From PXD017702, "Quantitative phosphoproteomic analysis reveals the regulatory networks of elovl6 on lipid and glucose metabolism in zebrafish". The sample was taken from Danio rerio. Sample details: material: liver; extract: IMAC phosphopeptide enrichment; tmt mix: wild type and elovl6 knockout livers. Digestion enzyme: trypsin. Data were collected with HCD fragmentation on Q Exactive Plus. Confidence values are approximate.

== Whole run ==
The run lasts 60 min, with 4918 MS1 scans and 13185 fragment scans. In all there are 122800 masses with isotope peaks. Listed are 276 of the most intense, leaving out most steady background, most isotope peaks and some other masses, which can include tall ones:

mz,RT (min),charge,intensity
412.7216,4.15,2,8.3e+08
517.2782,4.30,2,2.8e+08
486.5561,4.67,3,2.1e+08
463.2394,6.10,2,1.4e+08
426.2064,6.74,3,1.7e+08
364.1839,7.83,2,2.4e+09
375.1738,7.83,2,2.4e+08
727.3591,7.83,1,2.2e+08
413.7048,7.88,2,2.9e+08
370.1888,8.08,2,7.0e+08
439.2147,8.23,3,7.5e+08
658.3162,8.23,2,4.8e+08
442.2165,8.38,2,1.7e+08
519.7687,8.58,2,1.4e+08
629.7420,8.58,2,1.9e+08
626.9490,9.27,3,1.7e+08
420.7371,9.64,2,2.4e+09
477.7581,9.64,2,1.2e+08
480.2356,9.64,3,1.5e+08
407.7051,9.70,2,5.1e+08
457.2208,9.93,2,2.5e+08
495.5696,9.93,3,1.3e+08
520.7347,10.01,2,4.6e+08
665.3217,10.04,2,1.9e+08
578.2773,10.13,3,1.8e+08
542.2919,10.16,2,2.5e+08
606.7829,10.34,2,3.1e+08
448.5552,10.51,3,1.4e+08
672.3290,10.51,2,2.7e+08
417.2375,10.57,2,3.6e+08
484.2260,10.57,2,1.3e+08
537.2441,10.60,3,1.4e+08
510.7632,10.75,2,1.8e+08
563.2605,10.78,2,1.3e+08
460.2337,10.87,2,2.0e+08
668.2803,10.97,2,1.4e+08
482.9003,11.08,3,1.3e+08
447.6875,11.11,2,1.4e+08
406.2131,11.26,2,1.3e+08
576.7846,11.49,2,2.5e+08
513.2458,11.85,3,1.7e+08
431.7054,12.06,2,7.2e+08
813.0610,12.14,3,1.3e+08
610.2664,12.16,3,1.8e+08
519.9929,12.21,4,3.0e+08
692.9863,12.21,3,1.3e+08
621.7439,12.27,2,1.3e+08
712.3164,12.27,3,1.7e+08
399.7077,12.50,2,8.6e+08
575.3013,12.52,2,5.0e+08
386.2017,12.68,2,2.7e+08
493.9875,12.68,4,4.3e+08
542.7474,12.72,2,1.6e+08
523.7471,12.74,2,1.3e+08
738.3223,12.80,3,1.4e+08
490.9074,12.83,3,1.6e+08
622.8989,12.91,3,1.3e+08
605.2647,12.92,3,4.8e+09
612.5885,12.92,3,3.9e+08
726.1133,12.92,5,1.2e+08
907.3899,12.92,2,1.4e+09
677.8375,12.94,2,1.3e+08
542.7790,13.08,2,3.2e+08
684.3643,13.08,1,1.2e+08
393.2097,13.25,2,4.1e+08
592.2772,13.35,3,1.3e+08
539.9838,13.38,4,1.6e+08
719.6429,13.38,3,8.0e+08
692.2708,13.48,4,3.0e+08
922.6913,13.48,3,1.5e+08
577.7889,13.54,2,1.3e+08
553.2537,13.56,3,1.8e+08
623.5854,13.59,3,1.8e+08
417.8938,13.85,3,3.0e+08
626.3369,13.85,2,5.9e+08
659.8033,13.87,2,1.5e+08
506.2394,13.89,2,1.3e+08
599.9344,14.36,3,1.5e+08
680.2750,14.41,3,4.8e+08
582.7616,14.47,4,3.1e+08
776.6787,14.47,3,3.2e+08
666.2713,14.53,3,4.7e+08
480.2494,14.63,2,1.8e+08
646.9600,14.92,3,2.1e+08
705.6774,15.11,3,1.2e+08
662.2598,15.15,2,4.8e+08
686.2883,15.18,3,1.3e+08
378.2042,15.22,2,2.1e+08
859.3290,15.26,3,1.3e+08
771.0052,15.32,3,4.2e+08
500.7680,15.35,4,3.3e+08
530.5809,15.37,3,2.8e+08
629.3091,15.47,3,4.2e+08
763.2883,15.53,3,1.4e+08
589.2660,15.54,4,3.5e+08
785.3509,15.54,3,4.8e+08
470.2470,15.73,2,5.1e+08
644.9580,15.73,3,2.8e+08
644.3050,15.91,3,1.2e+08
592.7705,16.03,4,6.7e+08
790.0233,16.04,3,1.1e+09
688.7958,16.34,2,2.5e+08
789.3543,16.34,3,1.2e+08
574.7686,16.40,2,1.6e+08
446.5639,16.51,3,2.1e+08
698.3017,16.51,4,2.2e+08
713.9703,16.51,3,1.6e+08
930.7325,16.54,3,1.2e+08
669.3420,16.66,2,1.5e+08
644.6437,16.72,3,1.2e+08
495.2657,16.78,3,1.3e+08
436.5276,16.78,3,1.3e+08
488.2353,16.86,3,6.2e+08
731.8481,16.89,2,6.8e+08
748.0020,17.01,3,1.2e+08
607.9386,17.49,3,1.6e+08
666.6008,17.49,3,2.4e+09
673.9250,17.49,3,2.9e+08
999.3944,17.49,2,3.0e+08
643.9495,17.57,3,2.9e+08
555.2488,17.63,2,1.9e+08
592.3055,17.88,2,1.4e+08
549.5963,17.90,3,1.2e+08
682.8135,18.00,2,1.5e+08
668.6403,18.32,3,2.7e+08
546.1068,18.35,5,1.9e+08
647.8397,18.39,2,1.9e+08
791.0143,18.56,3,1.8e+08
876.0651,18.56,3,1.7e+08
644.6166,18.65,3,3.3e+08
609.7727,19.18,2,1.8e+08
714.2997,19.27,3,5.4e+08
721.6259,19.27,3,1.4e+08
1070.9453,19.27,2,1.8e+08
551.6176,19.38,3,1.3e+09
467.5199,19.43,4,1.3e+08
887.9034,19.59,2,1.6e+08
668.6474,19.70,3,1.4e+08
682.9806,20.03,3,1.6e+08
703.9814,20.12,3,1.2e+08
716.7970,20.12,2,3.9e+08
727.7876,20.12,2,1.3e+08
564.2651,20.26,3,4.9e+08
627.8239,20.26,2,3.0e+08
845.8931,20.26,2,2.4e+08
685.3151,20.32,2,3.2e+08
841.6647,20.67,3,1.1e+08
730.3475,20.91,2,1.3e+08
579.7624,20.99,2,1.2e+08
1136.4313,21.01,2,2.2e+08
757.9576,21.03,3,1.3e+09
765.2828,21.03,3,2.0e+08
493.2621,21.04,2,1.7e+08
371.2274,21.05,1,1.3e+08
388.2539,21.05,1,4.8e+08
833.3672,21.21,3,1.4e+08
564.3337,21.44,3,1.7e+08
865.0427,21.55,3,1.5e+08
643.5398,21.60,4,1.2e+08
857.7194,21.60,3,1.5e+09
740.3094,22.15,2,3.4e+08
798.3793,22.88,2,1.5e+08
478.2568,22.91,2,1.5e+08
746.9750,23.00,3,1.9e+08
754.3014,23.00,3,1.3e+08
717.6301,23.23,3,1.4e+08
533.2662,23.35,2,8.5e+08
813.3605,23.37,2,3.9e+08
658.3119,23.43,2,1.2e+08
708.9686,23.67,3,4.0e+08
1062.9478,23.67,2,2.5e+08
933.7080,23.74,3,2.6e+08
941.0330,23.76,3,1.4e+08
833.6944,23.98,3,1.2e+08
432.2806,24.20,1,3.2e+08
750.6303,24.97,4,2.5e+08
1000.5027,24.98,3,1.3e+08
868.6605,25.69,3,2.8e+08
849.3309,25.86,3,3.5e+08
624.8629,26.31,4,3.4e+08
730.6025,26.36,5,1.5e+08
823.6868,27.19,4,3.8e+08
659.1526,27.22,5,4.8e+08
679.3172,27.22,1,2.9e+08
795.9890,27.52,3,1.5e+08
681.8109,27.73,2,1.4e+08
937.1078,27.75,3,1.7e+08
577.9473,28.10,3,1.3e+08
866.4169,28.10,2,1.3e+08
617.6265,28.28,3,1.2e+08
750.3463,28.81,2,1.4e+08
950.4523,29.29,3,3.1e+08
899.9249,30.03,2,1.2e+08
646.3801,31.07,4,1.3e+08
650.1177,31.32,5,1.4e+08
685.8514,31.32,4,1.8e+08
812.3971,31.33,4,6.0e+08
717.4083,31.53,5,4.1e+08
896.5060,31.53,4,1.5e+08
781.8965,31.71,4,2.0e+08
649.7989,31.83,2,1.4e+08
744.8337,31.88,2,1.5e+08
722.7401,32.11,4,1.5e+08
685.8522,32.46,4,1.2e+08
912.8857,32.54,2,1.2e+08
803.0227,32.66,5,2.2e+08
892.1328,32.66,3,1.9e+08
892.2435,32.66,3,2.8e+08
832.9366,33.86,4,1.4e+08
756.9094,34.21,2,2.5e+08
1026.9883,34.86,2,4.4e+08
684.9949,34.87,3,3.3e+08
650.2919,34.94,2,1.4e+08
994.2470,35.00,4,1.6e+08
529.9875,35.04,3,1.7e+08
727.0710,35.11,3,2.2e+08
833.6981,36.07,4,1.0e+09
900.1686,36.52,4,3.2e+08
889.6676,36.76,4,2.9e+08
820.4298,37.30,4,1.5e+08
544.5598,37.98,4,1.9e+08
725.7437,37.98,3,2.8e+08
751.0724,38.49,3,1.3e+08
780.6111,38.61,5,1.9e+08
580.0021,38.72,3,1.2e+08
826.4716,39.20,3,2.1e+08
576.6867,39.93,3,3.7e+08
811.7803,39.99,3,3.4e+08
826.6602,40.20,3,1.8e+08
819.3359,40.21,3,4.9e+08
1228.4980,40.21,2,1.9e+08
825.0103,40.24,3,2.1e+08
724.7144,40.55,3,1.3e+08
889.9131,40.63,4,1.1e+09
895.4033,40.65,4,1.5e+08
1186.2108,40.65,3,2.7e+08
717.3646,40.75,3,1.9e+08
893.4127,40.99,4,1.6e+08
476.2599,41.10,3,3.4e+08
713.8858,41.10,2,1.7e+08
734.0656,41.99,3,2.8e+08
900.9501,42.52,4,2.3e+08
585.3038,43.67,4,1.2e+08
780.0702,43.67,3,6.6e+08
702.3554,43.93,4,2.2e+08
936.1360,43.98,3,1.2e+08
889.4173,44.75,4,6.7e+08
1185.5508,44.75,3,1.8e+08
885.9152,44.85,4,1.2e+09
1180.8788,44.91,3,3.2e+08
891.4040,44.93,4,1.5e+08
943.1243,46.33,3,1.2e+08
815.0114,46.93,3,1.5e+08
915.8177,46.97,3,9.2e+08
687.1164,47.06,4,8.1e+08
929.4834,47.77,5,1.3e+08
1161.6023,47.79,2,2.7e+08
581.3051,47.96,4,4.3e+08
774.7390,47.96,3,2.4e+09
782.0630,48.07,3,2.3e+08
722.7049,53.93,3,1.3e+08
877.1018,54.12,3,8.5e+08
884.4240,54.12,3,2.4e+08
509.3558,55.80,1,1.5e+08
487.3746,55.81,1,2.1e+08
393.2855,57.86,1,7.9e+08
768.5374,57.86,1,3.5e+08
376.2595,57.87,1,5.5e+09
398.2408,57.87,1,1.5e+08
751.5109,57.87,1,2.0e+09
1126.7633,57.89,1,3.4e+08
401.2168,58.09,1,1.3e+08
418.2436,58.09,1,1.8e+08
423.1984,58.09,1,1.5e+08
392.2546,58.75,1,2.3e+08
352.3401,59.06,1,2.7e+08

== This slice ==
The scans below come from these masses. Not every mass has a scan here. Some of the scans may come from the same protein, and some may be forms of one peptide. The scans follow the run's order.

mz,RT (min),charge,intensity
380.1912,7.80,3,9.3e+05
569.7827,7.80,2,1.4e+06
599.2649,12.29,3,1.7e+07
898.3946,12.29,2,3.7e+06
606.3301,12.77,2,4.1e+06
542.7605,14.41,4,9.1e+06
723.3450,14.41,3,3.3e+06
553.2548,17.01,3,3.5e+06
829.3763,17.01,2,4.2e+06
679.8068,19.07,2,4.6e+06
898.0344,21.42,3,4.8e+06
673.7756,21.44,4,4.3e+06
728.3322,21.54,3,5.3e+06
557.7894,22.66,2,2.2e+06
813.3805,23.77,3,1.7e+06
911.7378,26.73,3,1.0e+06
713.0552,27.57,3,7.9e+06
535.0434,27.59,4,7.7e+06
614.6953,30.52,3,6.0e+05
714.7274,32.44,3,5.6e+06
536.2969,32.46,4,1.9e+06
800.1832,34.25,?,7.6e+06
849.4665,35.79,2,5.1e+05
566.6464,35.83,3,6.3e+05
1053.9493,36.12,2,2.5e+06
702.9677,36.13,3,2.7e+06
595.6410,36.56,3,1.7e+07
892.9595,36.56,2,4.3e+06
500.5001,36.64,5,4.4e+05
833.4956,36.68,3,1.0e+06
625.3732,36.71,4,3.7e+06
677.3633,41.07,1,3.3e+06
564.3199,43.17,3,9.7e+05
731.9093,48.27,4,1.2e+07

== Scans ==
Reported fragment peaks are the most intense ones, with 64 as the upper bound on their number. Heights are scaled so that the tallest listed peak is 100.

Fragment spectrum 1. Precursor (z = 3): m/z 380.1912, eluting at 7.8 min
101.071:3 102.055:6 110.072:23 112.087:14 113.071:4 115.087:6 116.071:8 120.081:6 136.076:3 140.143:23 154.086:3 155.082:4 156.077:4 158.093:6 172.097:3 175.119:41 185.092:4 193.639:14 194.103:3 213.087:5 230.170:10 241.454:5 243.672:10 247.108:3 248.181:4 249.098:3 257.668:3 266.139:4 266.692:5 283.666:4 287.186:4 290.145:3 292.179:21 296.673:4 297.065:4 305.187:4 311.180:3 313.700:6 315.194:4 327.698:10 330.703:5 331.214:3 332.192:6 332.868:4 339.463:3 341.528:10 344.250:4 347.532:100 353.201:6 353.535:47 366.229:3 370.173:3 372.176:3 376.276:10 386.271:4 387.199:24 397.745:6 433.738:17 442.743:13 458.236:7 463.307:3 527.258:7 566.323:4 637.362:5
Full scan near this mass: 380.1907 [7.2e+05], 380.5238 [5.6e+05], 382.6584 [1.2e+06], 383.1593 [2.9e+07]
Top hit: [TMT6plex]-RQS[Phospho]APDR
Certainty: 0.99
Assignments: 101.071 is Q immonium, 112.087 is R-NH3 immonium, 158.093 is y1-NH3, 175.119 is y1, 185.092 is int PD-CO, 193.639 is b1++, 194.103 is y3++, 213.087 is int PD, 230.170 is cleaved tag, 257.668 is b2++, 290.145 is y2, 292.179 is b3-H3PO4++, 327.698 is b4-H3PO4++, 347.532 is prec-H3PO4+++, 370.173 is y3-NH3, 386.271 is b1, 387.199 is y3, 433.738 is b6-H3PO4++, 458.236 is y4, 527.258 is y5-H3PO4

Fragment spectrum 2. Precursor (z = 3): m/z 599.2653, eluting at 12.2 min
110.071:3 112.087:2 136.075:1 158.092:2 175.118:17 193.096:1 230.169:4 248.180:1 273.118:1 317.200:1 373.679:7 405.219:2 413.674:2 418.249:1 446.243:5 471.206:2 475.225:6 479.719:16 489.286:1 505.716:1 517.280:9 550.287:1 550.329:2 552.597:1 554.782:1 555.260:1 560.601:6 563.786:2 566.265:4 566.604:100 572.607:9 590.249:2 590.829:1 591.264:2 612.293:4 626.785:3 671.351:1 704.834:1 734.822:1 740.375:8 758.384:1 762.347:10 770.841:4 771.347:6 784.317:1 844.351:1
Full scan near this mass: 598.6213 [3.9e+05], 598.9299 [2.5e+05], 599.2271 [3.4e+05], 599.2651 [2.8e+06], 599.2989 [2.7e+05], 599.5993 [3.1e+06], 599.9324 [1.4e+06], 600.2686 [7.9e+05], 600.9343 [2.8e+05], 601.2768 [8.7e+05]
Top hit: [TMT6plex]-SEAPGS[Phospho]PDRDGGADR
Certainty: 0.99
Assignments: 112.087 is R-NH3 immonium, 158.092 is y1-NH3, 175.118 is y1, 230.169 is cleaved tag, 273.118 is y2-NH3, 317.200 is b1, 373.679 is y7++, 418.249 is a2, 446.243 is b2, 471.206 is y9-NH3++, 475.225 is y5, 479.719 is y9++, 489.286 is a3, 517.280 is b3, 554.782 is b9-H3PO4++, 566.604 is prec-H3PO4+++, 590.249 is y6, 591.264 is y12-H3PO4++, 612.293 is b10-H3PO4++, 626.785 is y13-H3PO4++, 671.351 is b5, 704.834 is b13-H3PO4++, 740.375 is b6-H3PO4, 762.347 is b14-H3PO4++, 844.351 is y8-NH3

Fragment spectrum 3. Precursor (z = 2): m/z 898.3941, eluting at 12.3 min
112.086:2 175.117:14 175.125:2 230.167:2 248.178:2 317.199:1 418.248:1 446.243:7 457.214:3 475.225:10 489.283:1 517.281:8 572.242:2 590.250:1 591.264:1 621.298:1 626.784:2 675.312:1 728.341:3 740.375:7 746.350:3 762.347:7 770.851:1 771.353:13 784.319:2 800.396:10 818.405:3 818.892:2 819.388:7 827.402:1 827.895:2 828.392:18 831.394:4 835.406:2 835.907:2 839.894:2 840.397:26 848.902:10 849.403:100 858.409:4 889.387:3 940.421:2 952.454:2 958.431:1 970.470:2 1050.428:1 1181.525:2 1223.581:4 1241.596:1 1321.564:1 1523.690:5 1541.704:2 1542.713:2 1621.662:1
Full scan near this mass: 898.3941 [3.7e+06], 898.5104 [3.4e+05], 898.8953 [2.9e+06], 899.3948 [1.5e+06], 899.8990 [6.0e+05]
Same neutral mass as scan 2, at another charge and at about the same time. Recurring here: that scan's b1, b2, b3, y1, y5 and y6.
Top hit: [TMT6plex]-SEAPGS[Phospho]PDRDGGADR
Certainty: 0.99
Assignments: 112.086 is R-NH3 immonium, 175.117 is y1, 230.167 is cleaved tag, 317.199 is b1, 418.248 is a2, 446.243 is b2, 457.214 is y5-H2O, 475.225 is y5, 489.283 is a3, 517.281 is b3, 572.242 is y6-H2O, 590.250 is y6, 591.264 is y12-H3PO4++, 626.784 is y13-H3PO4++, 728.341 is y7-H2O, 740.375 is b6-H3PO4, 746.350 is y7, 762.347 is b14-H3PO4++, 849.403 is prec-H3PO4++, 889.387 is prec-H2O++, 940.421 is y9-H2O, 952.454 is b8-H3PO4, 958.431 is y9, 1050.428 is b8, 1181.525 is y12-H3PO4, 1223.581 is b10-H3PO4, 1321.564 is b10, 1523.690 is b14-H3PO4, 1621.662 is b14

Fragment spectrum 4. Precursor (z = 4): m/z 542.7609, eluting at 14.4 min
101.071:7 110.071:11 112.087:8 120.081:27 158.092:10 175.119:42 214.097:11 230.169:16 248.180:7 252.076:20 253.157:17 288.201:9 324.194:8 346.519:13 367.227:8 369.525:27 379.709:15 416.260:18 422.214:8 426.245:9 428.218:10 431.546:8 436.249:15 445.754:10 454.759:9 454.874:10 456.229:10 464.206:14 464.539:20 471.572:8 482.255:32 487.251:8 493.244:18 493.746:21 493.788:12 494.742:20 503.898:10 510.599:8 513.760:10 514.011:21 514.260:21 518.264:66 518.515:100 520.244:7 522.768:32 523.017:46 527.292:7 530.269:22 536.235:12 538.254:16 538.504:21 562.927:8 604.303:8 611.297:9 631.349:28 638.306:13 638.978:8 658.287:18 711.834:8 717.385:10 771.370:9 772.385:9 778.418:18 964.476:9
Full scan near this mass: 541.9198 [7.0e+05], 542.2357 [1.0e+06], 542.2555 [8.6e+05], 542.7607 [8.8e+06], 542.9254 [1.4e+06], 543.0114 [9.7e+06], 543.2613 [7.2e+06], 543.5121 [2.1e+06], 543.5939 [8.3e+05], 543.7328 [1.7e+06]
Top hit: [TMT6plex]-HN[Deamidated]ENRRS[Phospho]GEFSQQLR
Certainty: 0.90
Assignments: 101.071 is Q immonium, 110.071 is H immonium, 112.087 is R-NH3 immonium, 120.081 is F immonium, 158.092 is y1-NH3, 175.119 is y1, 230.169 is cleaved tag, 288.201 is y2, 346.519 is b6+++, 367.227 is b1, 416.260 is y3, 464.206 is b9+++, 464.539 is b9+++ isotope, 482.255 is b2, 518.264 is prec-H3PO4++++, 518.515 is prec-H3PO4++++ isotope, 527.292 is y4-NH3, 538.254 is prec-H2O++++, 538.504 is prec-NH3++++, 562.927 is y13+++, 611.297 is b3, 631.349 is y5, 778.418 is y6, 964.476 is y8

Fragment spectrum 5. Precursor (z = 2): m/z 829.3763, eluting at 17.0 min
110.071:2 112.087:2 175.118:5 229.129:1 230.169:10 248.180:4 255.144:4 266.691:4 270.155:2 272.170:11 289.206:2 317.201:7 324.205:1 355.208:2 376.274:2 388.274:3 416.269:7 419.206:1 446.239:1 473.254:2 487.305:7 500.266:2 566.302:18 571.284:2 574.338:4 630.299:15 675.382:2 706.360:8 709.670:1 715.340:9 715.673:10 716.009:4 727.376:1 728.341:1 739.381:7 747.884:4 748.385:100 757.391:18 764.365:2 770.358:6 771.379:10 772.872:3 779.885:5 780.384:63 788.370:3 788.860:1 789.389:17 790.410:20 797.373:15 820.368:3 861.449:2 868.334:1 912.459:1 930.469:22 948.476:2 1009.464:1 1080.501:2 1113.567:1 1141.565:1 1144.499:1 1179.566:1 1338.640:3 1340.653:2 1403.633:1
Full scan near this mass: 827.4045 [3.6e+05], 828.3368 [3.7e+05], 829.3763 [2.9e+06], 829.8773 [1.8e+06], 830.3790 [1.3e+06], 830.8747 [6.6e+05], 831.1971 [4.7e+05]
Top hit: [TMT6plex]-SVASTDAS[Phospho]PNM[Oxidation]PR
Certainty: 0.99
Assignments: 112.087 is R-NH3 immonium, 175.118 is y1, 230.169 is cleaved tag, 255.144 is y2-NH3, 272.170 is y2, 289.206 is a1, 317.201 is b1, 355.208 is y3-CH4SO, 388.274 is a2, 416.269 is b2, 419.206 is y3, 487.305 is b3, 566.302 is y5-CH4SO, 574.338 is b4, 630.299 is y5, 675.382 is b5, 770.358 is y7-H3PO4, 780.384 is prec-H3PO4++, 790.410 is b6, 797.373 is prec-CH4SO++, 820.368 is prec-H2O++, 861.449 is b7, 868.334 is y7, 930.469 is b8-H3PO4, 1141.565 is b10-H3PO4, 1144.499 is y11-H3PO4

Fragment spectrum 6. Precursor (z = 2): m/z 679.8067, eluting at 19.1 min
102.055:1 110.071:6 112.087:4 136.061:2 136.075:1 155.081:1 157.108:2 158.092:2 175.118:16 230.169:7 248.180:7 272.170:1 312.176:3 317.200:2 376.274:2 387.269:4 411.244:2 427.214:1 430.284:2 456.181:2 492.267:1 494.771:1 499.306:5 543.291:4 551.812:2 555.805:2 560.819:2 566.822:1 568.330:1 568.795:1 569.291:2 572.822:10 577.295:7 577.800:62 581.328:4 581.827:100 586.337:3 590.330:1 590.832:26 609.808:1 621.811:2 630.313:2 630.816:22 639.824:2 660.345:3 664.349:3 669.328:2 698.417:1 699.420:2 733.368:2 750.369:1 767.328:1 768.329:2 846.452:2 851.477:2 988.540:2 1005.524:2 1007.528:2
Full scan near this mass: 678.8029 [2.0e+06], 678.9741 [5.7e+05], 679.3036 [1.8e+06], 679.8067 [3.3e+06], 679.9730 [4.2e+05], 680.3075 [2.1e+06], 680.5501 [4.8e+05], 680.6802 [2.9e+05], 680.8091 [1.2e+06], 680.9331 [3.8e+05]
Top hit: [TMT6plex]-SLS[Phospho]SPS[Phospho]VHR
Certainty: 0.90
Assignments: 110.071 is H immonium, 112.087 is R-NH3 immonium, 157.108 is y1-H2O, 158.092 is y1-NH3, 175.118 is y1, 230.169 is cleaved tag, 312.176 is y2, 317.200 is b1, 411.244 is y3, 430.284 is b2, 499.306 is b3-H3PO4, 569.291 is a3, 586.337 is b4-H3PO4, 630.816 is prec-H3PO4++, 664.349 is y6-H3PO4

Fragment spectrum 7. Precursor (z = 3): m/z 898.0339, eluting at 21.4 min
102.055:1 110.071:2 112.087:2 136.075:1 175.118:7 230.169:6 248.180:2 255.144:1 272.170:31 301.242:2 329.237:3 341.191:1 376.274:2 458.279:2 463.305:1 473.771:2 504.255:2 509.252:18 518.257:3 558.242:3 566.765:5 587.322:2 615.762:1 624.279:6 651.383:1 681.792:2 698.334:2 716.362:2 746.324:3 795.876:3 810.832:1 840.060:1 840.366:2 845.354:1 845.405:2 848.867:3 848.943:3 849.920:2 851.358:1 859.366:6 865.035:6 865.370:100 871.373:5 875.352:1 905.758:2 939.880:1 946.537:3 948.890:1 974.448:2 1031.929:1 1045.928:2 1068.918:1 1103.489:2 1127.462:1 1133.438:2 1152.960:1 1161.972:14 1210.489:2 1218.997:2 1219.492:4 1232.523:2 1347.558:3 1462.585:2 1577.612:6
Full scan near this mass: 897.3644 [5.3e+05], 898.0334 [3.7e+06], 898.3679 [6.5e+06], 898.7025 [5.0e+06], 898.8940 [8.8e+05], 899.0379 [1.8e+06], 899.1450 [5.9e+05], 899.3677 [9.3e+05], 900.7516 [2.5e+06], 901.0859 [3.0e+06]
Top hit: [TMT6plex]-VQ[Deamidated]EEEEEEDDDYRGHYS[Phospho]PR
Certainty: 0.90
Assignments: 102.055 is E immonium, 110.071 is H immonium, 112.087 is R-NH3 immonium, 136.075 is Y immonium, 175.118 is y1, 230.169 is cleaved tag, 255.144 is y2-NH3, 272.170 is y2, 301.242 is a1, 329.237 is b1, 341.191 is y3-H3PO4, 458.279 is b2, 504.255 is y4-H3PO4, 509.252 is y8-H3PO4++, 558.242 is y8++, 566.765 is y9-H3PO4++, 587.322 is b3, 624.279 is y10-H3PO4++, 681.792 is y11-H3PO4++, 698.334 is y6-H3PO4, 716.362 is b4, 810.832 is y13-H3PO4++, 845.405 is b5, 865.370 is prec-H3PO4+++, 875.352 is y14-H3PO4++, 939.880 is b13-H2O++, 948.890 is b13++, 974.448 is b6, 1045.928 is b15++, 1068.918 is y17-H3PO4++, 1103.489 is b7, 1127.462 is b16++, 1133.438 is y18-H3PO4++, 1161.972 is b17-H3PO4++, 1210.489 is b18-H3PO4++, 1232.523 is b8, 1347.558 is b9, 1462.585 is b10, 1577.612 is b11

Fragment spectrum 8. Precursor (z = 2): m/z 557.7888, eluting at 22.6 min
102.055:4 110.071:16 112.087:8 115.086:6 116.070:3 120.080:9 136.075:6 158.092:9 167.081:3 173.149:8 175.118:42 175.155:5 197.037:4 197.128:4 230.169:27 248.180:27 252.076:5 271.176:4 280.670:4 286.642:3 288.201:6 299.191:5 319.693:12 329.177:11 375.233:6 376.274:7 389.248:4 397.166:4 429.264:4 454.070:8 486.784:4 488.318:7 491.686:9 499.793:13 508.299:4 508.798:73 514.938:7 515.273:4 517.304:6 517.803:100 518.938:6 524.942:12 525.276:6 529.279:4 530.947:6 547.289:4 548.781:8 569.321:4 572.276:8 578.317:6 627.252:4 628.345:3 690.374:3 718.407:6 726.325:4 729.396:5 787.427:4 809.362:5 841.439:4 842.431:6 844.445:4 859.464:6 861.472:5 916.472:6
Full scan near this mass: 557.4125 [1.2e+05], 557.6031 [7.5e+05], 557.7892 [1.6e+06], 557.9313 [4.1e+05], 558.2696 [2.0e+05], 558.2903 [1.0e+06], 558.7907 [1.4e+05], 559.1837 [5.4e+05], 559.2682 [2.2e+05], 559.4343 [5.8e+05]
Top hit: [TMT6plex]-T[Phospho]SEVTLR
Certainty: 0.30
Could also be: [TMT6plex]-TS[Phospho]EVTLR 0.25; something unlisted 0.45
Too few site-determining ions to place the modification firmly.
Assignments (best match): 102.055 is E immonium, 112.087 is R-NH3 immonium, 158.092 is y1-NH3, 175.118 is y1, 230.169 is cleaved tag, 271.176 is y2-NH3, 288.201 is y2, 389.248 is y3, 488.318 is y4, 508.798 is prec-H3PO4++, 529.279 is b3-H3PO4, 548.781 is prec-H2O++, 627.252 is b3, 628.345 is b4-H3PO4, 726.325 is b4, 729.396 is b5-H3PO4, 809.362 is b5-H2O

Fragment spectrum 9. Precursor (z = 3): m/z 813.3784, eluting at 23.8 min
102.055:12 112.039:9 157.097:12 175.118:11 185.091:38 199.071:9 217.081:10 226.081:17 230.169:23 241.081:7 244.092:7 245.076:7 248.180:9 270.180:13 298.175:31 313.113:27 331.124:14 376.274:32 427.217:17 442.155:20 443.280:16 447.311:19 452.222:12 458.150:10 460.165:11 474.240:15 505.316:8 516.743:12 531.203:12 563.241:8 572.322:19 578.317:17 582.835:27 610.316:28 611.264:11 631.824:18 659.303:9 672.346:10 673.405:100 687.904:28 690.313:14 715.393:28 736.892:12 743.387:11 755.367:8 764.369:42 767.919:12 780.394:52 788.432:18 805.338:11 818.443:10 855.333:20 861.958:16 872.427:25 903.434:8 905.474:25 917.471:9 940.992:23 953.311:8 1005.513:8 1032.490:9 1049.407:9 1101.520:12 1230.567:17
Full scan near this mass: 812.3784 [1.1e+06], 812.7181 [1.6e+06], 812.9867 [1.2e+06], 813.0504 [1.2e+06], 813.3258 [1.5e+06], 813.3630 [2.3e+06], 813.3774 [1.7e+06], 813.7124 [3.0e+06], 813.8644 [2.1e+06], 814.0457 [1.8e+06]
Top hit: [Acetyl]-SNSEASSTC[Carbamidomethyl]PIPSRS[Phospho]IHEK[TMT6plex]
Certainty: 0.60
Could also be: [Acetyl]-SNSEASSTC[Carbamidomethyl]PIPS[Phospho]RSIHEK[TMT6plex] 0.40
Too few site-determining ions to place the modification firmly.
Assignments (best match): 102.055 is a1, 226.081 is b2-H2O, 230.169 is cleaved tag, 244.092 is b2, 298.175 is int IPS, 313.113 is b3-H2O, 331.124 is b3, 376.274 is y1, 442.155 is b4-H2O, 460.165 is b4, 505.316 is y2, 531.203 is b5, 582.835 is y8-H3PO4++, 631.824 is y8++, 687.904 is y10-H3PO4++, 736.892 is y10++, 767.919 is y11-H3PO4++, 818.443 is y12-H3PO4++, 861.958 is y13-H3PO4++, 905.474 is y14-H3PO4++, 940.992 is y15-H3PO4++, 1005.513 is y16-H3PO4++

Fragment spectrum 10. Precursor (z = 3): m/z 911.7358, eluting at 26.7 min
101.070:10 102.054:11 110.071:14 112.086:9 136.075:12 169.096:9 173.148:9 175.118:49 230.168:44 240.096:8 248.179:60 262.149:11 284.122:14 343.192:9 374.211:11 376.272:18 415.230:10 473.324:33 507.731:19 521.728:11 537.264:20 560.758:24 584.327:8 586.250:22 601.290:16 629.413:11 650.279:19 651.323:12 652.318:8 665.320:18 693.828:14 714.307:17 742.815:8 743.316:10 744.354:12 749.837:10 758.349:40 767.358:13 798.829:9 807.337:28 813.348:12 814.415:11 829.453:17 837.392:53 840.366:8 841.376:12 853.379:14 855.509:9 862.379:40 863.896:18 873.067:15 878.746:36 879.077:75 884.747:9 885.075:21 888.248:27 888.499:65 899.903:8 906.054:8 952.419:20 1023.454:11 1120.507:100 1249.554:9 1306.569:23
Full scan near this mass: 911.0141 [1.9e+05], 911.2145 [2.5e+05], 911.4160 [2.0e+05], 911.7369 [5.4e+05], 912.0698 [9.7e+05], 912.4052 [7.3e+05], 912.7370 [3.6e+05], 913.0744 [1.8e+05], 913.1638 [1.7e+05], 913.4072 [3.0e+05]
Top hit: [TMT6plex]-ERS[Phospho]TC[Carbamidomethyl]VEQQGEPADWNYAQR
Certainty: 0.75
Could also be: [TMT6plex]-ERST[Phospho]C[Carbamidomethyl]VEQQGEPADWNYAQR 0.20
Too few site-determining ions to place the modification firmly.
Assignments (best match): 101.070 is Q immonium, 102.054 is E immonium, 112.086 is R-NH3 immonium, 136.075 is Y immonium, 169.096 is int PA, 175.118 is y1, 230.168 is cleaved tag, 284.122 is int GEP, 343.192 is b4-H3PO4++, 374.211 is y3, 521.728 is b6++, 537.264 is b7-H3PO4++, 560.758 is y9++, 584.327 is b3-H3PO4, 586.250 is b7++, 601.290 is b8-H3PO4++, 650.279 is b8++, 665.320 is b9-H3PO4++, 693.828 is b10-H3PO4++, 714.307 is b9++, 742.815 is b10++, 743.316 is b10++ isotope, 758.349 is b11-H3PO4++, 798.829 is b11-NH3++, 807.337 is b11++, 837.392 is y6, 879.077 is prec-H3PO4+++, 899.903 is b14-H3PO4++, 906.054 is prec-NH3+++, 952.419 is y7, 1023.454 is y8, 1120.507 is y9, 1249.554 is y10, 1306.569 is y11

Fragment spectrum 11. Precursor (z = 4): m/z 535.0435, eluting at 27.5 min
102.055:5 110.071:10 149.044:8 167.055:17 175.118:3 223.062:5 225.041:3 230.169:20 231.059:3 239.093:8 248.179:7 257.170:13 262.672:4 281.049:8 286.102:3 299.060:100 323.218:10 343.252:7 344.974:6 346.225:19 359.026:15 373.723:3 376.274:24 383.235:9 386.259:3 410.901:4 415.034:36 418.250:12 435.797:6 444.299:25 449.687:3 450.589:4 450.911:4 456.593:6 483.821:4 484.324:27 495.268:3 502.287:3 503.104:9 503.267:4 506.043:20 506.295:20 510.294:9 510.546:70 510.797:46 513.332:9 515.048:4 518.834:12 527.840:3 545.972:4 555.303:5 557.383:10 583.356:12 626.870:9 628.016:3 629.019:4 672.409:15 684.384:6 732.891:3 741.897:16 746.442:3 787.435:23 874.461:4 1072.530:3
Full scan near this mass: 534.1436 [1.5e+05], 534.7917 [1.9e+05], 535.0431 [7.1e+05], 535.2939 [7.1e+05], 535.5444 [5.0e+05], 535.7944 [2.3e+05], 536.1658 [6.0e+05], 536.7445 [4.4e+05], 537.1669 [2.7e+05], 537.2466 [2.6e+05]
Top hit: [TMT6plex]-LTIDDSES[Phospho]PK[TMT6plex]HK[TMT6plex]
Certainty: 0.98
Assignments: 102.055 is E immonium, 110.071 is H immonium, 230.169 is cleaved tag, 231.059 is int DD, 257.170 is y2++, 323.218 is y4+++, 343.252 is b1, 376.274 is y1, 435.797 is y3++, 444.299 is b2, 450.911 is y7+++, 484.324 is y4++, 510.546 is prec-H3PO4++++, 510.797 is prec-H3PO4++++ isotope, 513.332 is y2, 518.834 is y5-H3PO4++, 557.383 is b3, 583.356 is y6-H3PO4++, 626.870 is y7-H3PO4++, 672.409 is b4, 684.384 is y8-H3PO4++, 741.897 is y9-H3PO4++, 787.435 is b5, 874.461 is b6, 1072.530 is b8-H3PO4

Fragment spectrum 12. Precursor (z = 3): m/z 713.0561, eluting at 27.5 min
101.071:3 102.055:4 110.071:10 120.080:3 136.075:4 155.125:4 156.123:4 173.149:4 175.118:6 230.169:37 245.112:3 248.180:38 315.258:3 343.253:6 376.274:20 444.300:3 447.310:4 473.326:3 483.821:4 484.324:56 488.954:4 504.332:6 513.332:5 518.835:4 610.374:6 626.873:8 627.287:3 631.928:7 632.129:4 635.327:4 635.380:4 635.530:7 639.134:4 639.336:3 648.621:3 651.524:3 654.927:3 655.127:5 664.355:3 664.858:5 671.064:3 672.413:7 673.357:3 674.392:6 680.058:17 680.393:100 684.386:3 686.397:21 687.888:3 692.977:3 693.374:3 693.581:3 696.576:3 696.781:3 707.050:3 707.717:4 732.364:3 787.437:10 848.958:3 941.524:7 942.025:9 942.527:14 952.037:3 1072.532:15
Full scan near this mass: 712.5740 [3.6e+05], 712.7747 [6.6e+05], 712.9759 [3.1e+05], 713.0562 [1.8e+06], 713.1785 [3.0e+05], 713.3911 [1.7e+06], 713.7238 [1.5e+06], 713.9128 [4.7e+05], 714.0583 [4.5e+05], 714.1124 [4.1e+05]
The same neutral mass as scan 11, at another charge and at about the same time. Shared peaks include scan 11's b1, b2, b4, b5, y1, y2 and y4++.
Top hit: [TMT6plex]-LTIDDSES[Phospho]PK[TMT6plex]HK[TMT6plex]
Certainty: 0.98
Assignments: 102.055 is E immonium, 110.071 is H immonium, 230.169 is cleaved tag, 315.258 is a1, 343.253 is b1, 376.274 is y1, 444.300 is b2, 484.324 is y4++, 513.332 is y2, 518.835 is y5-H3PO4++, 626.873 is y7-H3PO4++, 672.413 is b4, 680.393 is prec-H3PO4+++, 684.386 is y8-H3PO4++, 707.050 is prec-H2O+++, 787.437 is b5, 848.958 is y11-H3PO4++, 1072.532 is b8-H3PO4

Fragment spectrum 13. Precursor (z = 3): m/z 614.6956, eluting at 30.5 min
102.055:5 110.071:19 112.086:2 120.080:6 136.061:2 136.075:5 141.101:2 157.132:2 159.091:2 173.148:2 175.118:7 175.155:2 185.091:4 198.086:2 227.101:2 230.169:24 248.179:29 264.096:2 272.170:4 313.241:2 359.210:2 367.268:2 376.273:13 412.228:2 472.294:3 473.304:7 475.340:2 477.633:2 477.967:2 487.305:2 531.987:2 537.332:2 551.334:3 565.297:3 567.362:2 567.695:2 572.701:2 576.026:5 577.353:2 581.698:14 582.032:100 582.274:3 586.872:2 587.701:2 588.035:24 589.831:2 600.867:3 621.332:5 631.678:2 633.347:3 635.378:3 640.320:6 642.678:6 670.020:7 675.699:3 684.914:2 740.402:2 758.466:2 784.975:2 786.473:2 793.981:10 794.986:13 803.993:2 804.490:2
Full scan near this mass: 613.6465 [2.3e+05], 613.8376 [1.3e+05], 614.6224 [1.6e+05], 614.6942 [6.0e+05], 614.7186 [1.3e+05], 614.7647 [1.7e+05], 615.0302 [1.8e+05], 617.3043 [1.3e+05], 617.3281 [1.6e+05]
Top hit: [TMT6plex]-EGLTNK[TMT6plex]VS[Phospho]VK[TMT6plex]
Certainty: 0.50
Could also be: something unlisted 0.50
Assignments: 102.055 is E immonium, 230.169 is cleaved tag, 359.210 is b1, 376.273 is y1, 475.340 is y2, 551.334 is b6++, 582.032 is prec-H3PO4+++, 600.867 is b7++, 635.378 is b8-H3PO4++, 684.914 is b9-H3PO4++

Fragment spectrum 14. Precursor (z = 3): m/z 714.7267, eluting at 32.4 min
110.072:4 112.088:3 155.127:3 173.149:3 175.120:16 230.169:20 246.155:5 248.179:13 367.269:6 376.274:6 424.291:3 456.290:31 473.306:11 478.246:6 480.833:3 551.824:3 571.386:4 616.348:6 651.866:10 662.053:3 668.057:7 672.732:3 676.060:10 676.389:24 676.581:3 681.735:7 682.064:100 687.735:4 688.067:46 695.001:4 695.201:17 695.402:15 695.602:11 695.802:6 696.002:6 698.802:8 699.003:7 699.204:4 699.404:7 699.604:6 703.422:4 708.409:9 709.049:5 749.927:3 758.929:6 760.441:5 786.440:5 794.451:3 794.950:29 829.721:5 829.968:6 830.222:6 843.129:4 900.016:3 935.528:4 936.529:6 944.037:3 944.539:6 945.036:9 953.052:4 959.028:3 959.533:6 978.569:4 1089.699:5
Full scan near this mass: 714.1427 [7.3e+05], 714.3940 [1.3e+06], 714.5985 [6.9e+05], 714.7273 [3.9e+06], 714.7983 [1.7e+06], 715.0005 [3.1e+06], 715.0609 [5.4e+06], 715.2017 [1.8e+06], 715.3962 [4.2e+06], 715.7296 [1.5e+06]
Top hit: [TMT6plex]-K[TMT6plex]FLLEC[Carbamidomethyl]RNS[Phospho]PIAR
Certainty: 0.99
Assignments: 112.088 is R-NH3 immonium, 175.120 is y1, 230.169 is cleaved tag, 246.155 is y2, 424.291 is b3++, 456.290 is y4, 478.246 is y8-H3PO4++, 480.833 is b4++, 682.064 is prec-H3PO4+++, 703.422 is b7++, 709.049 is prec-NH3+++, 760.441 is b8++, 794.950 is b9-H3PO4++, 900.016 is b11-H3PO4++, 935.528 is b12-H3PO4++, 1089.699 is b5

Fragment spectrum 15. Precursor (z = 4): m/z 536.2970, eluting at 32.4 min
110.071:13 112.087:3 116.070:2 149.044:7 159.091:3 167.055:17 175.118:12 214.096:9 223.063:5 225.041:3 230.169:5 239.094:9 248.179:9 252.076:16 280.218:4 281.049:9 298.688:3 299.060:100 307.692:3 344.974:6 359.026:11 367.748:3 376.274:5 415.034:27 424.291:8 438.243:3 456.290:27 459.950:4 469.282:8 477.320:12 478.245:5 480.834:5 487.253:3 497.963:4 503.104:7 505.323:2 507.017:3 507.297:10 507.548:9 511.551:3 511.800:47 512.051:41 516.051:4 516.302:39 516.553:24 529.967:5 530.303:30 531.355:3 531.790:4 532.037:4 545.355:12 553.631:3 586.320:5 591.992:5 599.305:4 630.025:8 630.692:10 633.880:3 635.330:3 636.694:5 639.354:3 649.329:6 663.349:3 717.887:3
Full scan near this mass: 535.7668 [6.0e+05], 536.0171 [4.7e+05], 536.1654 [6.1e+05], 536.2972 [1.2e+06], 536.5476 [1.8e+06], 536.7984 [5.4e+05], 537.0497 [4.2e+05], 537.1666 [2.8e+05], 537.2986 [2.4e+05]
Same neutral mass as scan 14, at another charge and at about the same time. Shared peaks include that scan's b3++, b4++, y1 and y4.
Top hit: [TMT6plex]-K[TMT6plex]FLLEC[Carbamidomethyl]RNS[Phospho]PIAR
Certainty: 0.99
Assignments: 112.087 is R-NH3 immonium, 175.118 is y1, 230.169 is cleaved tag, 367.748 is b2++, 424.291 is b3++, 456.290 is y4, 469.282 is b7+++, 478.245 is y8-H3PO4++, 480.834 is b4++, 507.297 is b8+++, 511.800 is prec-H3PO4++++, 512.051 is prec-H3PO4++++ isotope, 531.790 is prec-H2O++++, 532.037 is prec-NH3++++, 545.355 is b5++, 599.305 is y10-H3PO4++, 639.354 is y6-H3PO4

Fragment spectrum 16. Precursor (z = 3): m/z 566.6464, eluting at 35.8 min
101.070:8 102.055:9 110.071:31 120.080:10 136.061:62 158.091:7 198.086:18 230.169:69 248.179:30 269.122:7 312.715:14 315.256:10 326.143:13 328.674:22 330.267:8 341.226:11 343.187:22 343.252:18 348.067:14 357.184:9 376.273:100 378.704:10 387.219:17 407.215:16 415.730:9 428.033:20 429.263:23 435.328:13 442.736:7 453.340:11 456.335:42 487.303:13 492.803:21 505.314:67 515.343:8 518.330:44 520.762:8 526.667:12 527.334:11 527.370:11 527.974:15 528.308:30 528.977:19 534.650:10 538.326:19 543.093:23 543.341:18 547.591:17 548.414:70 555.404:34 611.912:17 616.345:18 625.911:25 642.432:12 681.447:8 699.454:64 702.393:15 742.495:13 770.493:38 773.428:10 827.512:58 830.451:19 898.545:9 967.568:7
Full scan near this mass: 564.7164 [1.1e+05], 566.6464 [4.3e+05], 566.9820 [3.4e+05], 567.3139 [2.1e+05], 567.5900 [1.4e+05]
Top hit: [TMT6plex]-LLVSGAGAS[Phospho]QEK[TMT6plex]
Certainty: 0.99
Assignments: 101.070 is Q immonium, 102.055 is E immonium, 230.169 is cleaved tag, 315.256 is a1, 343.252 is b1, 376.273 is y1, 387.219 is y5-H3PO4++, 415.730 is y6-H3PO4++, 456.335 is b2, 487.303 is y2-H2O, 505.314 is y2, 555.404 is b3, 616.345 is y3-NH3, 642.432 is b4, 681.447 is b5-H2O, 699.454 is b5, 702.393 is y4-H3PO4, 742.495 is a6, 770.493 is b6, 773.428 is y5-H3PO4, 827.512 is b7, 830.451 is y6-H3PO4, 898.545 is b8, 967.568 is b9-H3PO4

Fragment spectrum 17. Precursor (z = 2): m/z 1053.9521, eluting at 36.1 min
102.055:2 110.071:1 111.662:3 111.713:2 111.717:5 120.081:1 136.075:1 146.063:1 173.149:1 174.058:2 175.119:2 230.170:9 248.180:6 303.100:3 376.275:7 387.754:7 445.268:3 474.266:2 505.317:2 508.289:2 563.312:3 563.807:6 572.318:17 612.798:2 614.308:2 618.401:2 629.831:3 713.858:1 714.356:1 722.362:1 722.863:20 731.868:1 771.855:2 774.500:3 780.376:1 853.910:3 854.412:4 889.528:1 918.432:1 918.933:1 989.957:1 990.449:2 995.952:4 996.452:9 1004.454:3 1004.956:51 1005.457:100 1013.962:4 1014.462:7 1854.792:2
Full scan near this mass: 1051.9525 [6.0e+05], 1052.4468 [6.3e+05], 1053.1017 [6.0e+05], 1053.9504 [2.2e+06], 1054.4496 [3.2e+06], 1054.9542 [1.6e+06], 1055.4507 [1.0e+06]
Top hit: [Acetyl]-MEFDGEDQGS[Phospho]DRLEK[TMT6plex]
Certainty: 0.99
Assignments: 102.055 is E immonium, 120.081 is F immonium, 146.063 is a1, 174.058 is b1, 230.170 is cleaved tag, 303.100 is b2, 376.275 is y1, 505.317 is y2, 508.289 is y7-H3PO4++, 572.318 is y8-H3PO4++, 612.798 is y8-NH3++, 618.401 is y3, 629.831 is y9-H3PO4++, 722.863 is y11-H3PO4++, 771.855 is y11++, 774.500 is y4, 780.376 is y12-H3PO4++, 853.910 is y13-H3PO4++, 854.412 is y13-H3PO4++ isotope, 889.528 is y5, 918.432 is y14-H3PO4++, 918.933 is y14-H3PO4++ isotope, 1004.956 is prec-H3PO4++, 1005.457 is prec-H3PO4++ isotope

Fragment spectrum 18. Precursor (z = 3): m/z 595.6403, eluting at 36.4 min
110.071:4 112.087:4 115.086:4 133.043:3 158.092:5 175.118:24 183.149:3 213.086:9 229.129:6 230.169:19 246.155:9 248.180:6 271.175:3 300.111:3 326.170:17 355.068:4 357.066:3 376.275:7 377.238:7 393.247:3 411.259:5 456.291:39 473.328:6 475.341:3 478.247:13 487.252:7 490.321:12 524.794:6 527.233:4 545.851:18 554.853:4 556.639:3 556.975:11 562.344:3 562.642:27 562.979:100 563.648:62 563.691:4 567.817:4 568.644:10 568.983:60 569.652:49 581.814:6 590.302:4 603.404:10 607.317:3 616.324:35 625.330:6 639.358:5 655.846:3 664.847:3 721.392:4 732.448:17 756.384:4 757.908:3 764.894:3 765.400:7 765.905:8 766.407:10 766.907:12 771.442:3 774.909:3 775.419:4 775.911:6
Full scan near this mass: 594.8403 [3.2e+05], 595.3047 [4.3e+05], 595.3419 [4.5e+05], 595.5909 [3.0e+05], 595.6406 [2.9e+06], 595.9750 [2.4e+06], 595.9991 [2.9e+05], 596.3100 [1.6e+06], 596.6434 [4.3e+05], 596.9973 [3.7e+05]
Relative to scan 14, this peptide measures about 357.26 Da lighter. Recurring here: scan 14's y1, y2 and y4. Moved by the same mass, divided by the ion's charge: that scan's b5 to 732.448 (b4 here), b7++ to 524.794 (b6++ here), b8++ to 581.814 (b7++ here).
Top hit: [TMT6plex]-FLLEC[Carbamidomethyl]RNS[Phospho]PIAR
Certainty: 0.99
Assignments: 112.087 is R-NH3 immonium, 133.043 is C(cam) immonium, 158.092 is y1-NH3, 175.118 is y1, 229.129 is y2-NH3, 230.169 is cleaved tag, 246.155 is y2, 377.238 is b1, 456.291 is y4, 478.247 is y8-H3PO4++, 490.321 is b2, 524.794 is b6++, 527.233 is y8++, 562.979 is prec-H3PO4+++, 581.814 is b7++, 603.404 is b3, 616.324 is b8-H3PO4++, 639.358 is y6-H3PO4, 655.846 is y11-H3PO4++, 664.847 is b9-H3PO4++, 721.392 is b10-H3PO4++, 732.448 is b4

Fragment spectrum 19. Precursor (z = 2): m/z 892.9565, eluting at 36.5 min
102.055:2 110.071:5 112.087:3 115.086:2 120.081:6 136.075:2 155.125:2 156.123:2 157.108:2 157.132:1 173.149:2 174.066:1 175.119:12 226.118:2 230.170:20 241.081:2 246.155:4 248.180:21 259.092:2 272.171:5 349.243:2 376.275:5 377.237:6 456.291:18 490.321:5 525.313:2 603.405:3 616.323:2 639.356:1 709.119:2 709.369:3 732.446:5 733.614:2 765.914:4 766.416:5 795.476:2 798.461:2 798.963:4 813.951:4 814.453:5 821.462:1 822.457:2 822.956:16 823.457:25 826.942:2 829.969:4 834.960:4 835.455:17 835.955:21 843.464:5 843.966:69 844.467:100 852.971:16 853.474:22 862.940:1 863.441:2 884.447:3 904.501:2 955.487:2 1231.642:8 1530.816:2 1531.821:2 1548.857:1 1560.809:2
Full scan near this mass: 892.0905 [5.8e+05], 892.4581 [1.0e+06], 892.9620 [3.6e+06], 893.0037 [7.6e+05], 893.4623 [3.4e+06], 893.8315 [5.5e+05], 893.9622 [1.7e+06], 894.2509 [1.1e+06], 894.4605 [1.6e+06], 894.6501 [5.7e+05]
Same neutral mass as scan 18, in a different charge state and at about the same time. Shared peaks include that scan's b1, b2, b3, b4, y1, y2 and y4.
Top hit: [TMT6plex]-FLLEC[Carbamidomethyl]RNS[Phospho]PIAR
Certainty: 0.99
Assignments: 102.055 is E immonium, 112.087 is R-NH3 immonium, 120.081 is F immonium, 157.108 is y1-H2O, 175.119 is y1, 230.170 is cleaved tag, 246.155 is y2, 349.243 is a1, 377.237 is b1, 456.291 is y4, 490.321 is b2, 525.313 is y5-H3PO4, 603.405 is b3, 616.323 is b8-H3PO4++, 639.356 is y6-H3PO4, 732.446 is b4, 843.966 is prec-H3PO4++, 844.467 is prec-H3PO4++ isotope, 884.447 is prec-NH3++, 955.487 is y8-H3PO4, 1231.642 is b8-H3PO4

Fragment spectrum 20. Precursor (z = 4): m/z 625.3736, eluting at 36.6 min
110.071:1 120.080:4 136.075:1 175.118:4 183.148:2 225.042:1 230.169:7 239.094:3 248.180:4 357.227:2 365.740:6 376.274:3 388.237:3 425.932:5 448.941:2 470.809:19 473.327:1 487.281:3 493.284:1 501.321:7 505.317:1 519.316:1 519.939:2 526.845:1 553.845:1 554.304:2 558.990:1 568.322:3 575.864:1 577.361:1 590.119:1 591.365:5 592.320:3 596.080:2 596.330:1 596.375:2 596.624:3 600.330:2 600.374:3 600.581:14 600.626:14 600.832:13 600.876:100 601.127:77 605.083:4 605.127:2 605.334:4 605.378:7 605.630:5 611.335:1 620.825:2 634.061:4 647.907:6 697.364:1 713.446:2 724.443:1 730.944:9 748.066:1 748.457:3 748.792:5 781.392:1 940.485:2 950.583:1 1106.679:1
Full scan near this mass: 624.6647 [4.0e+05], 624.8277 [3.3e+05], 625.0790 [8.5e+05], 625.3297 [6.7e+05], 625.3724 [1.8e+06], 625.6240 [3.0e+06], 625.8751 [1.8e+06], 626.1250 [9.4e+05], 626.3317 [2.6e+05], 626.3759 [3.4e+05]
Top hit: [TMT6plex]-SALPPK[TMT6plex]ELPS[Phospho]PLPTK[TMT6plex]R
Certainty: 0.99
Assignments: 175.118 is y1, 230.169 is cleaved tag, 357.227 is y4-NH3++, 365.740 is y4++, 388.237 is b2, 470.809 is y6++, 473.327 is a3, 501.321 is b3, 505.317 is y7-H3PO4++, 526.845 is b6++, 553.845 is y8-H3PO4++, 554.304 is y7++, 591.365 is b7++, 600.876 is prec-H3PO4++++, 601.127 is prec-H3PO4++++ isotope, 647.907 is b8++, 713.446 is y4-NH3, 730.944 is b10-H3PO4++, 950.583 is y13-H3PO4++, 1106.679 is y8-H3PO4

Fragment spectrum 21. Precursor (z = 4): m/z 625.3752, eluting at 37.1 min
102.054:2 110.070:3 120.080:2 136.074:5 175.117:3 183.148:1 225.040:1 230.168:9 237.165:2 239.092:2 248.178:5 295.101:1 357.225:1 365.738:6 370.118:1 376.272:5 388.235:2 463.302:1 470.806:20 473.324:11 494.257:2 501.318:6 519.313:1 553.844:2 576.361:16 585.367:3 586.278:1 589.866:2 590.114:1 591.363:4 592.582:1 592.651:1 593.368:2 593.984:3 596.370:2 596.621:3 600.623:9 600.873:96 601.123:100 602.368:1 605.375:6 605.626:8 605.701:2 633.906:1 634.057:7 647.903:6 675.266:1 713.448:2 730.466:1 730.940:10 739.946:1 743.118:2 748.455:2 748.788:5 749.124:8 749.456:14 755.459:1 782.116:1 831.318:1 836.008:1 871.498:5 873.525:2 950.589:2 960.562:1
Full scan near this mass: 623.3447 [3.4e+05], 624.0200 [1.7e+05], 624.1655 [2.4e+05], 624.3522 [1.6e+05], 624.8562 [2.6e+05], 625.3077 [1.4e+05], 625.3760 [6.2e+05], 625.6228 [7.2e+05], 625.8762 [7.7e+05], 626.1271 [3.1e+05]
Same precursor as scan 20. Recurring here: that scan's b2, b3, b7++, b8++, y1, y4++ and y6++.
Top hit: [TMT6plex]-SALPPK[TMT6plex]ELPS[Phospho]PLPTK[TMT6plex]R
Certainty: 0.90
Assignments: 102.054 is E immonium, 175.117 is y1, 230.168 is cleaved tag, 357.225 is y4-NH3++, 365.738 is y4++, 388.235 is b2, 470.806 is y6++, 473.324 is a3, 501.318 is b3, 553.844 is y8-H3PO4++, 591.363 is b7++, 600.873 is prec-H3PO4++++, 601.123 is prec-H3PO4++++ isotope, 647.903 is b8++, 713.448 is y4-NH3, 730.466 is y4, 730.940 is b10-H3PO4++, 836.008 is b12-H3PO4++, 950.589 is y13-H3PO4++

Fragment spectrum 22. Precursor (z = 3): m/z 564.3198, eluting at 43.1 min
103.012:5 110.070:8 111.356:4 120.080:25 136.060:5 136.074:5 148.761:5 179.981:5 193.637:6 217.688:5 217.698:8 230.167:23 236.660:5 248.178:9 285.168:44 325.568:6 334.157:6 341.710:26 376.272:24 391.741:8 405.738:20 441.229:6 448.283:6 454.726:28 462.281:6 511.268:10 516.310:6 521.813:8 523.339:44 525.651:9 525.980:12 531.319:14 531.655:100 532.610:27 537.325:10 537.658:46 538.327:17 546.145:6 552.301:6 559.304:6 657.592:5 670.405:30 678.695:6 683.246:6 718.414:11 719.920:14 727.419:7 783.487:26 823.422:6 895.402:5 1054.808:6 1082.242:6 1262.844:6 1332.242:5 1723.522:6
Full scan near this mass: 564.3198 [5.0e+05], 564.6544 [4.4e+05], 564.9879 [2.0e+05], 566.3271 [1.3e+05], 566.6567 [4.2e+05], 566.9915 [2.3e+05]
Top hit: [TMT6plex]-RNS[Phospho]LQLFFK[TMT6plex]
Certainty: 0.99
Assignments: 120.080 is F immonium, 193.637 is b1++, 230.167 is cleaved tag, 285.168 is b3-H3PO4++, 334.157 is b3++, 341.710 is b4-H3PO4++, 376.272 is y1, 405.738 is b5-H3PO4++, 454.726 is b5++, 462.281 is b6-H3PO4++, 511.268 is b6++, 523.339 is y2, 531.655 is prec-H3PO4+++, 670.405 is y3, 783.487 is y4

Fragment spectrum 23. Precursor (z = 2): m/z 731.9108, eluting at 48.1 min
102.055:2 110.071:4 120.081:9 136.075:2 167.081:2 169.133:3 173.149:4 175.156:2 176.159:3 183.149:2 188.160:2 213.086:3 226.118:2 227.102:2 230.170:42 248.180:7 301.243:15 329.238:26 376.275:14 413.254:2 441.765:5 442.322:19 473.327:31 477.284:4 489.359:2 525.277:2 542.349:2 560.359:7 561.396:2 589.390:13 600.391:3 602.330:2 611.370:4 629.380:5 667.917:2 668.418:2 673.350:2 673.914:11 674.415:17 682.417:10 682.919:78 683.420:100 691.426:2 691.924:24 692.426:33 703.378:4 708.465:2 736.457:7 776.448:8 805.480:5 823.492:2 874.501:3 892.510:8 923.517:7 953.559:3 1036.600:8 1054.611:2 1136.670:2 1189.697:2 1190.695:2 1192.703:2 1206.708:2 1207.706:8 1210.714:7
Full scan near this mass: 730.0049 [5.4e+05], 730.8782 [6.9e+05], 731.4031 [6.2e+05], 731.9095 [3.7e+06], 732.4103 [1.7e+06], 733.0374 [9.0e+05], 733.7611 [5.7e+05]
Top hit: [TMT6plex]-VLFFS[Phospho]SPK[TMT6plex]
Certainty: 0.70
Could also be: [TMT6plex]-VLFFSS[Phospho]PK[TMT6plex] 0.25
Too few site-determining ions to place the modification firmly.
Assignments (best match): 120.081 is F immonium, 230.170 is cleaved tag, 301.243 is a1, 329.238 is b1, 376.275 is y1, 442.322 is b2, 473.327 is y2, 542.349 is y3-H2O, 560.359 is y3, 561.396 is a3, 589.390 is b3, 629.380 is y4-H3PO4, 682.919 is prec-H3PO4++, 683.420 is prec-H3PO4++ isotope, 708.465 is a4, 736.457 is b4, 776.448 is y5-H3PO4, 805.480 is b5-H3PO4, 892.510 is b6-H3PO4, 923.517 is y6-H3PO4, 1036.600 is y7-H3PO4

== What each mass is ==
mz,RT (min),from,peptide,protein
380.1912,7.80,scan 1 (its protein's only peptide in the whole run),[TMT6plex]-RQS[Phospho]APDR,tbc1d12a (rests on one peptide)
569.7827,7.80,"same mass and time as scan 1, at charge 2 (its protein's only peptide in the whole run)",[TMT6plex]-RQS[Phospho]APDR,tbc1d12a (rests on one peptide)
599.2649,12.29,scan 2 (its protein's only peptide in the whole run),[TMT6plex]-SEAPGS[Phospho]PDRDGGADR,kmt2d (rests on one peptide)
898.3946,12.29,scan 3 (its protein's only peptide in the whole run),[TMT6plex]-SEAPGS[Phospho]PDRDGGADR,kmt2d (rests on one peptide)
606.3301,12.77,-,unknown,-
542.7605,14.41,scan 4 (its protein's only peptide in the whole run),[TMT6plex]-HN[Deamidated]ENRRS[Phospho]GEFSQQLR,kif13ba (rests on one peptide)
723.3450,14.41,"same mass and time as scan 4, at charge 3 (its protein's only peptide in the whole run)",[TMT6plex]-HN[Deamidated]ENRRS[Phospho]GEFSQQLR,kif13ba (rests on one peptide)
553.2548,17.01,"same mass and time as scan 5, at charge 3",[TMT6plex]-SVASTDAS[Phospho]PNM[Oxidation]PR,sb:cb604
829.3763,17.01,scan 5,[TMT6plex]-SVASTDAS[Phospho]PNM[Oxidation]PR,sb:cb604
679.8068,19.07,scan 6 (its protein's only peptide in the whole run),[TMT6plex]-SLS[Phospho]SPS[Phospho]VHR,kif13ba (rests on one peptide)
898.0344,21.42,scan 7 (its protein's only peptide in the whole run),[TMT6plex]-VQ[Deamidated]EEEEEEDDDYRGHYS[Phospho]PR,rprd1b (rests on one peptide)
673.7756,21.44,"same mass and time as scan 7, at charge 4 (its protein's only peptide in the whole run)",[TMT6plex]-VQ[Deamidated]EEEEEEDDDYRGHYS[Phospho]PR,rprd1b (rests on one peptide)
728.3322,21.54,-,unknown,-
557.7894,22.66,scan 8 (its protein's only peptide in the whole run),[TMT6plex]-T[Phospho]SEVTLR (only a guess),"pxdn, if the peptide is right (rests on one peptide)"
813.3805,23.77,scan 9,[Acetyl]-SNSEASSTC[Carbamidomethyl]PIPSRS[Phospho]IHEK[TMT6plex] (site uncertain),eif4ebp3
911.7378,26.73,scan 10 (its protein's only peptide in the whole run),[TMT6plex]-ERS[Phospho]TC[Carbamidomethyl]VEQQGEPADWNYAQR (site uncertain),si:ch73-375g18.1 (rests on one peptide)
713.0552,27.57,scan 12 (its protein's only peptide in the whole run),[TMT6plex]-LTIDDSES[Phospho]PK[TMT6plex]HK[TMT6plex],rprd1b (rests on one peptide)
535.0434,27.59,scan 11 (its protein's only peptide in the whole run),[TMT6plex]-LTIDDSES[Phospho]PK[TMT6plex]HK[TMT6plex],rprd1b (rests on one peptide)
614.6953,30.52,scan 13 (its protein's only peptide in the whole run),[TMT6plex]-EGLTNK[TMT6plex]VS[Phospho]VK[TMT6plex] (uncertain),"trio, if the peptide is right (rests on one peptide)"
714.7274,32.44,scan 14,[TMT6plex]-K[TMT6plex]FLLEC[Carbamidomethyl]RNS[Phospho]PIAR,eif4ebp3
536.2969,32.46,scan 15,[TMT6plex]-K[TMT6plex]FLLEC[Carbamidomethyl]RNS[Phospho]PIAR,eif4ebp3
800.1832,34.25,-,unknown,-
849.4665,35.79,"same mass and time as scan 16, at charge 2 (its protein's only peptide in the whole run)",[TMT6plex]-LLVSGAGAS[Phospho]QEK[TMT6plex],tln1 (rests on one peptide)
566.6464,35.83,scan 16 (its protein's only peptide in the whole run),[TMT6plex]-LLVSGAGAS[Phospho]QEK[TMT6plex],tln1 (rests on one peptide)
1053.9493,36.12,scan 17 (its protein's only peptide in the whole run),[Acetyl]-MEFDGEDQGS[Phospho]DRLEK[TMT6plex],cb366 (rests on one peptide)
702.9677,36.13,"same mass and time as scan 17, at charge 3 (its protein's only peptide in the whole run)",[Acetyl]-MEFDGEDQGS[Phospho]DRLEK[TMT6plex],cb366 (rests on one peptide)
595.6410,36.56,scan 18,[TMT6plex]-FLLEC[Carbamidomethyl]RNS[Phospho]PIAR,eif4ebp3
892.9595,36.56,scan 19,[TMT6plex]-FLLEC[Carbamidomethyl]RNS[Phospho]PIAR,eif4ebp3
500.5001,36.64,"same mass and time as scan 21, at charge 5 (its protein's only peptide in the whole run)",[TMT6plex]-SALPPK[TMT6plex]ELPS[Phospho]PLPTK[TMT6plex]R,csdc2b (rests on one peptide)
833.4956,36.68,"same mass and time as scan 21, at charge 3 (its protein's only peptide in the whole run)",[TMT6plex]-SALPPK[TMT6plex]ELPS[Phospho]PLPTK[TMT6plex]R,csdc2b (rests on one peptide)
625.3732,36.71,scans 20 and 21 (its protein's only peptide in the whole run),[TMT6plex]-SALPPK[TMT6plex]ELPS[Phospho]PLPTK[TMT6plex]R,csdc2b (rests on one peptide)
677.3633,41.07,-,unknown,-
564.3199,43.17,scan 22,[TMT6plex]-RNS[Phospho]LQLFFK[TMT6plex],sb:cb604
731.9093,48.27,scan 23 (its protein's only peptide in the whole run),[TMT6plex]-VLFFS[Phospho]SPK[TMT6plex] (site uncertain),psmd8 (rests on one peptide)

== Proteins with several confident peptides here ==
- Scans 4 and 6: 2 peptides of Kinesin-like protein KIF13B isoform X1 (kif13ba, A0A8M2BH26). These scans cover residues 1398-1406 and 1790-1804 of its 1822 residues.
- Scans 5 and 22: 2 peptides of Breast carcinoma-amplified sequence 1 isoform X8 (sb:cb604, A0A8M6Z4F5). These scans cover residues 438-450 and 455-463 of its 486 residues.
- Scans 7, 11 and 12: 2 peptides of Regulation of nuclear pre-mRNA domain-containing protein 1B isoform X1 (rprd1b, A0A8M2B9C1). These scans cover residues 127-138 and 158-176 of its 336 residues.
- Scans 9, 14, 15, 18 and 19: 3 peptides of Eukaryotic translation initiation factor 4E-binding protein 3 (eif4ebp3, Q5U3D2). These scans cover residues 2-20 and 52-64 of its 104 residues.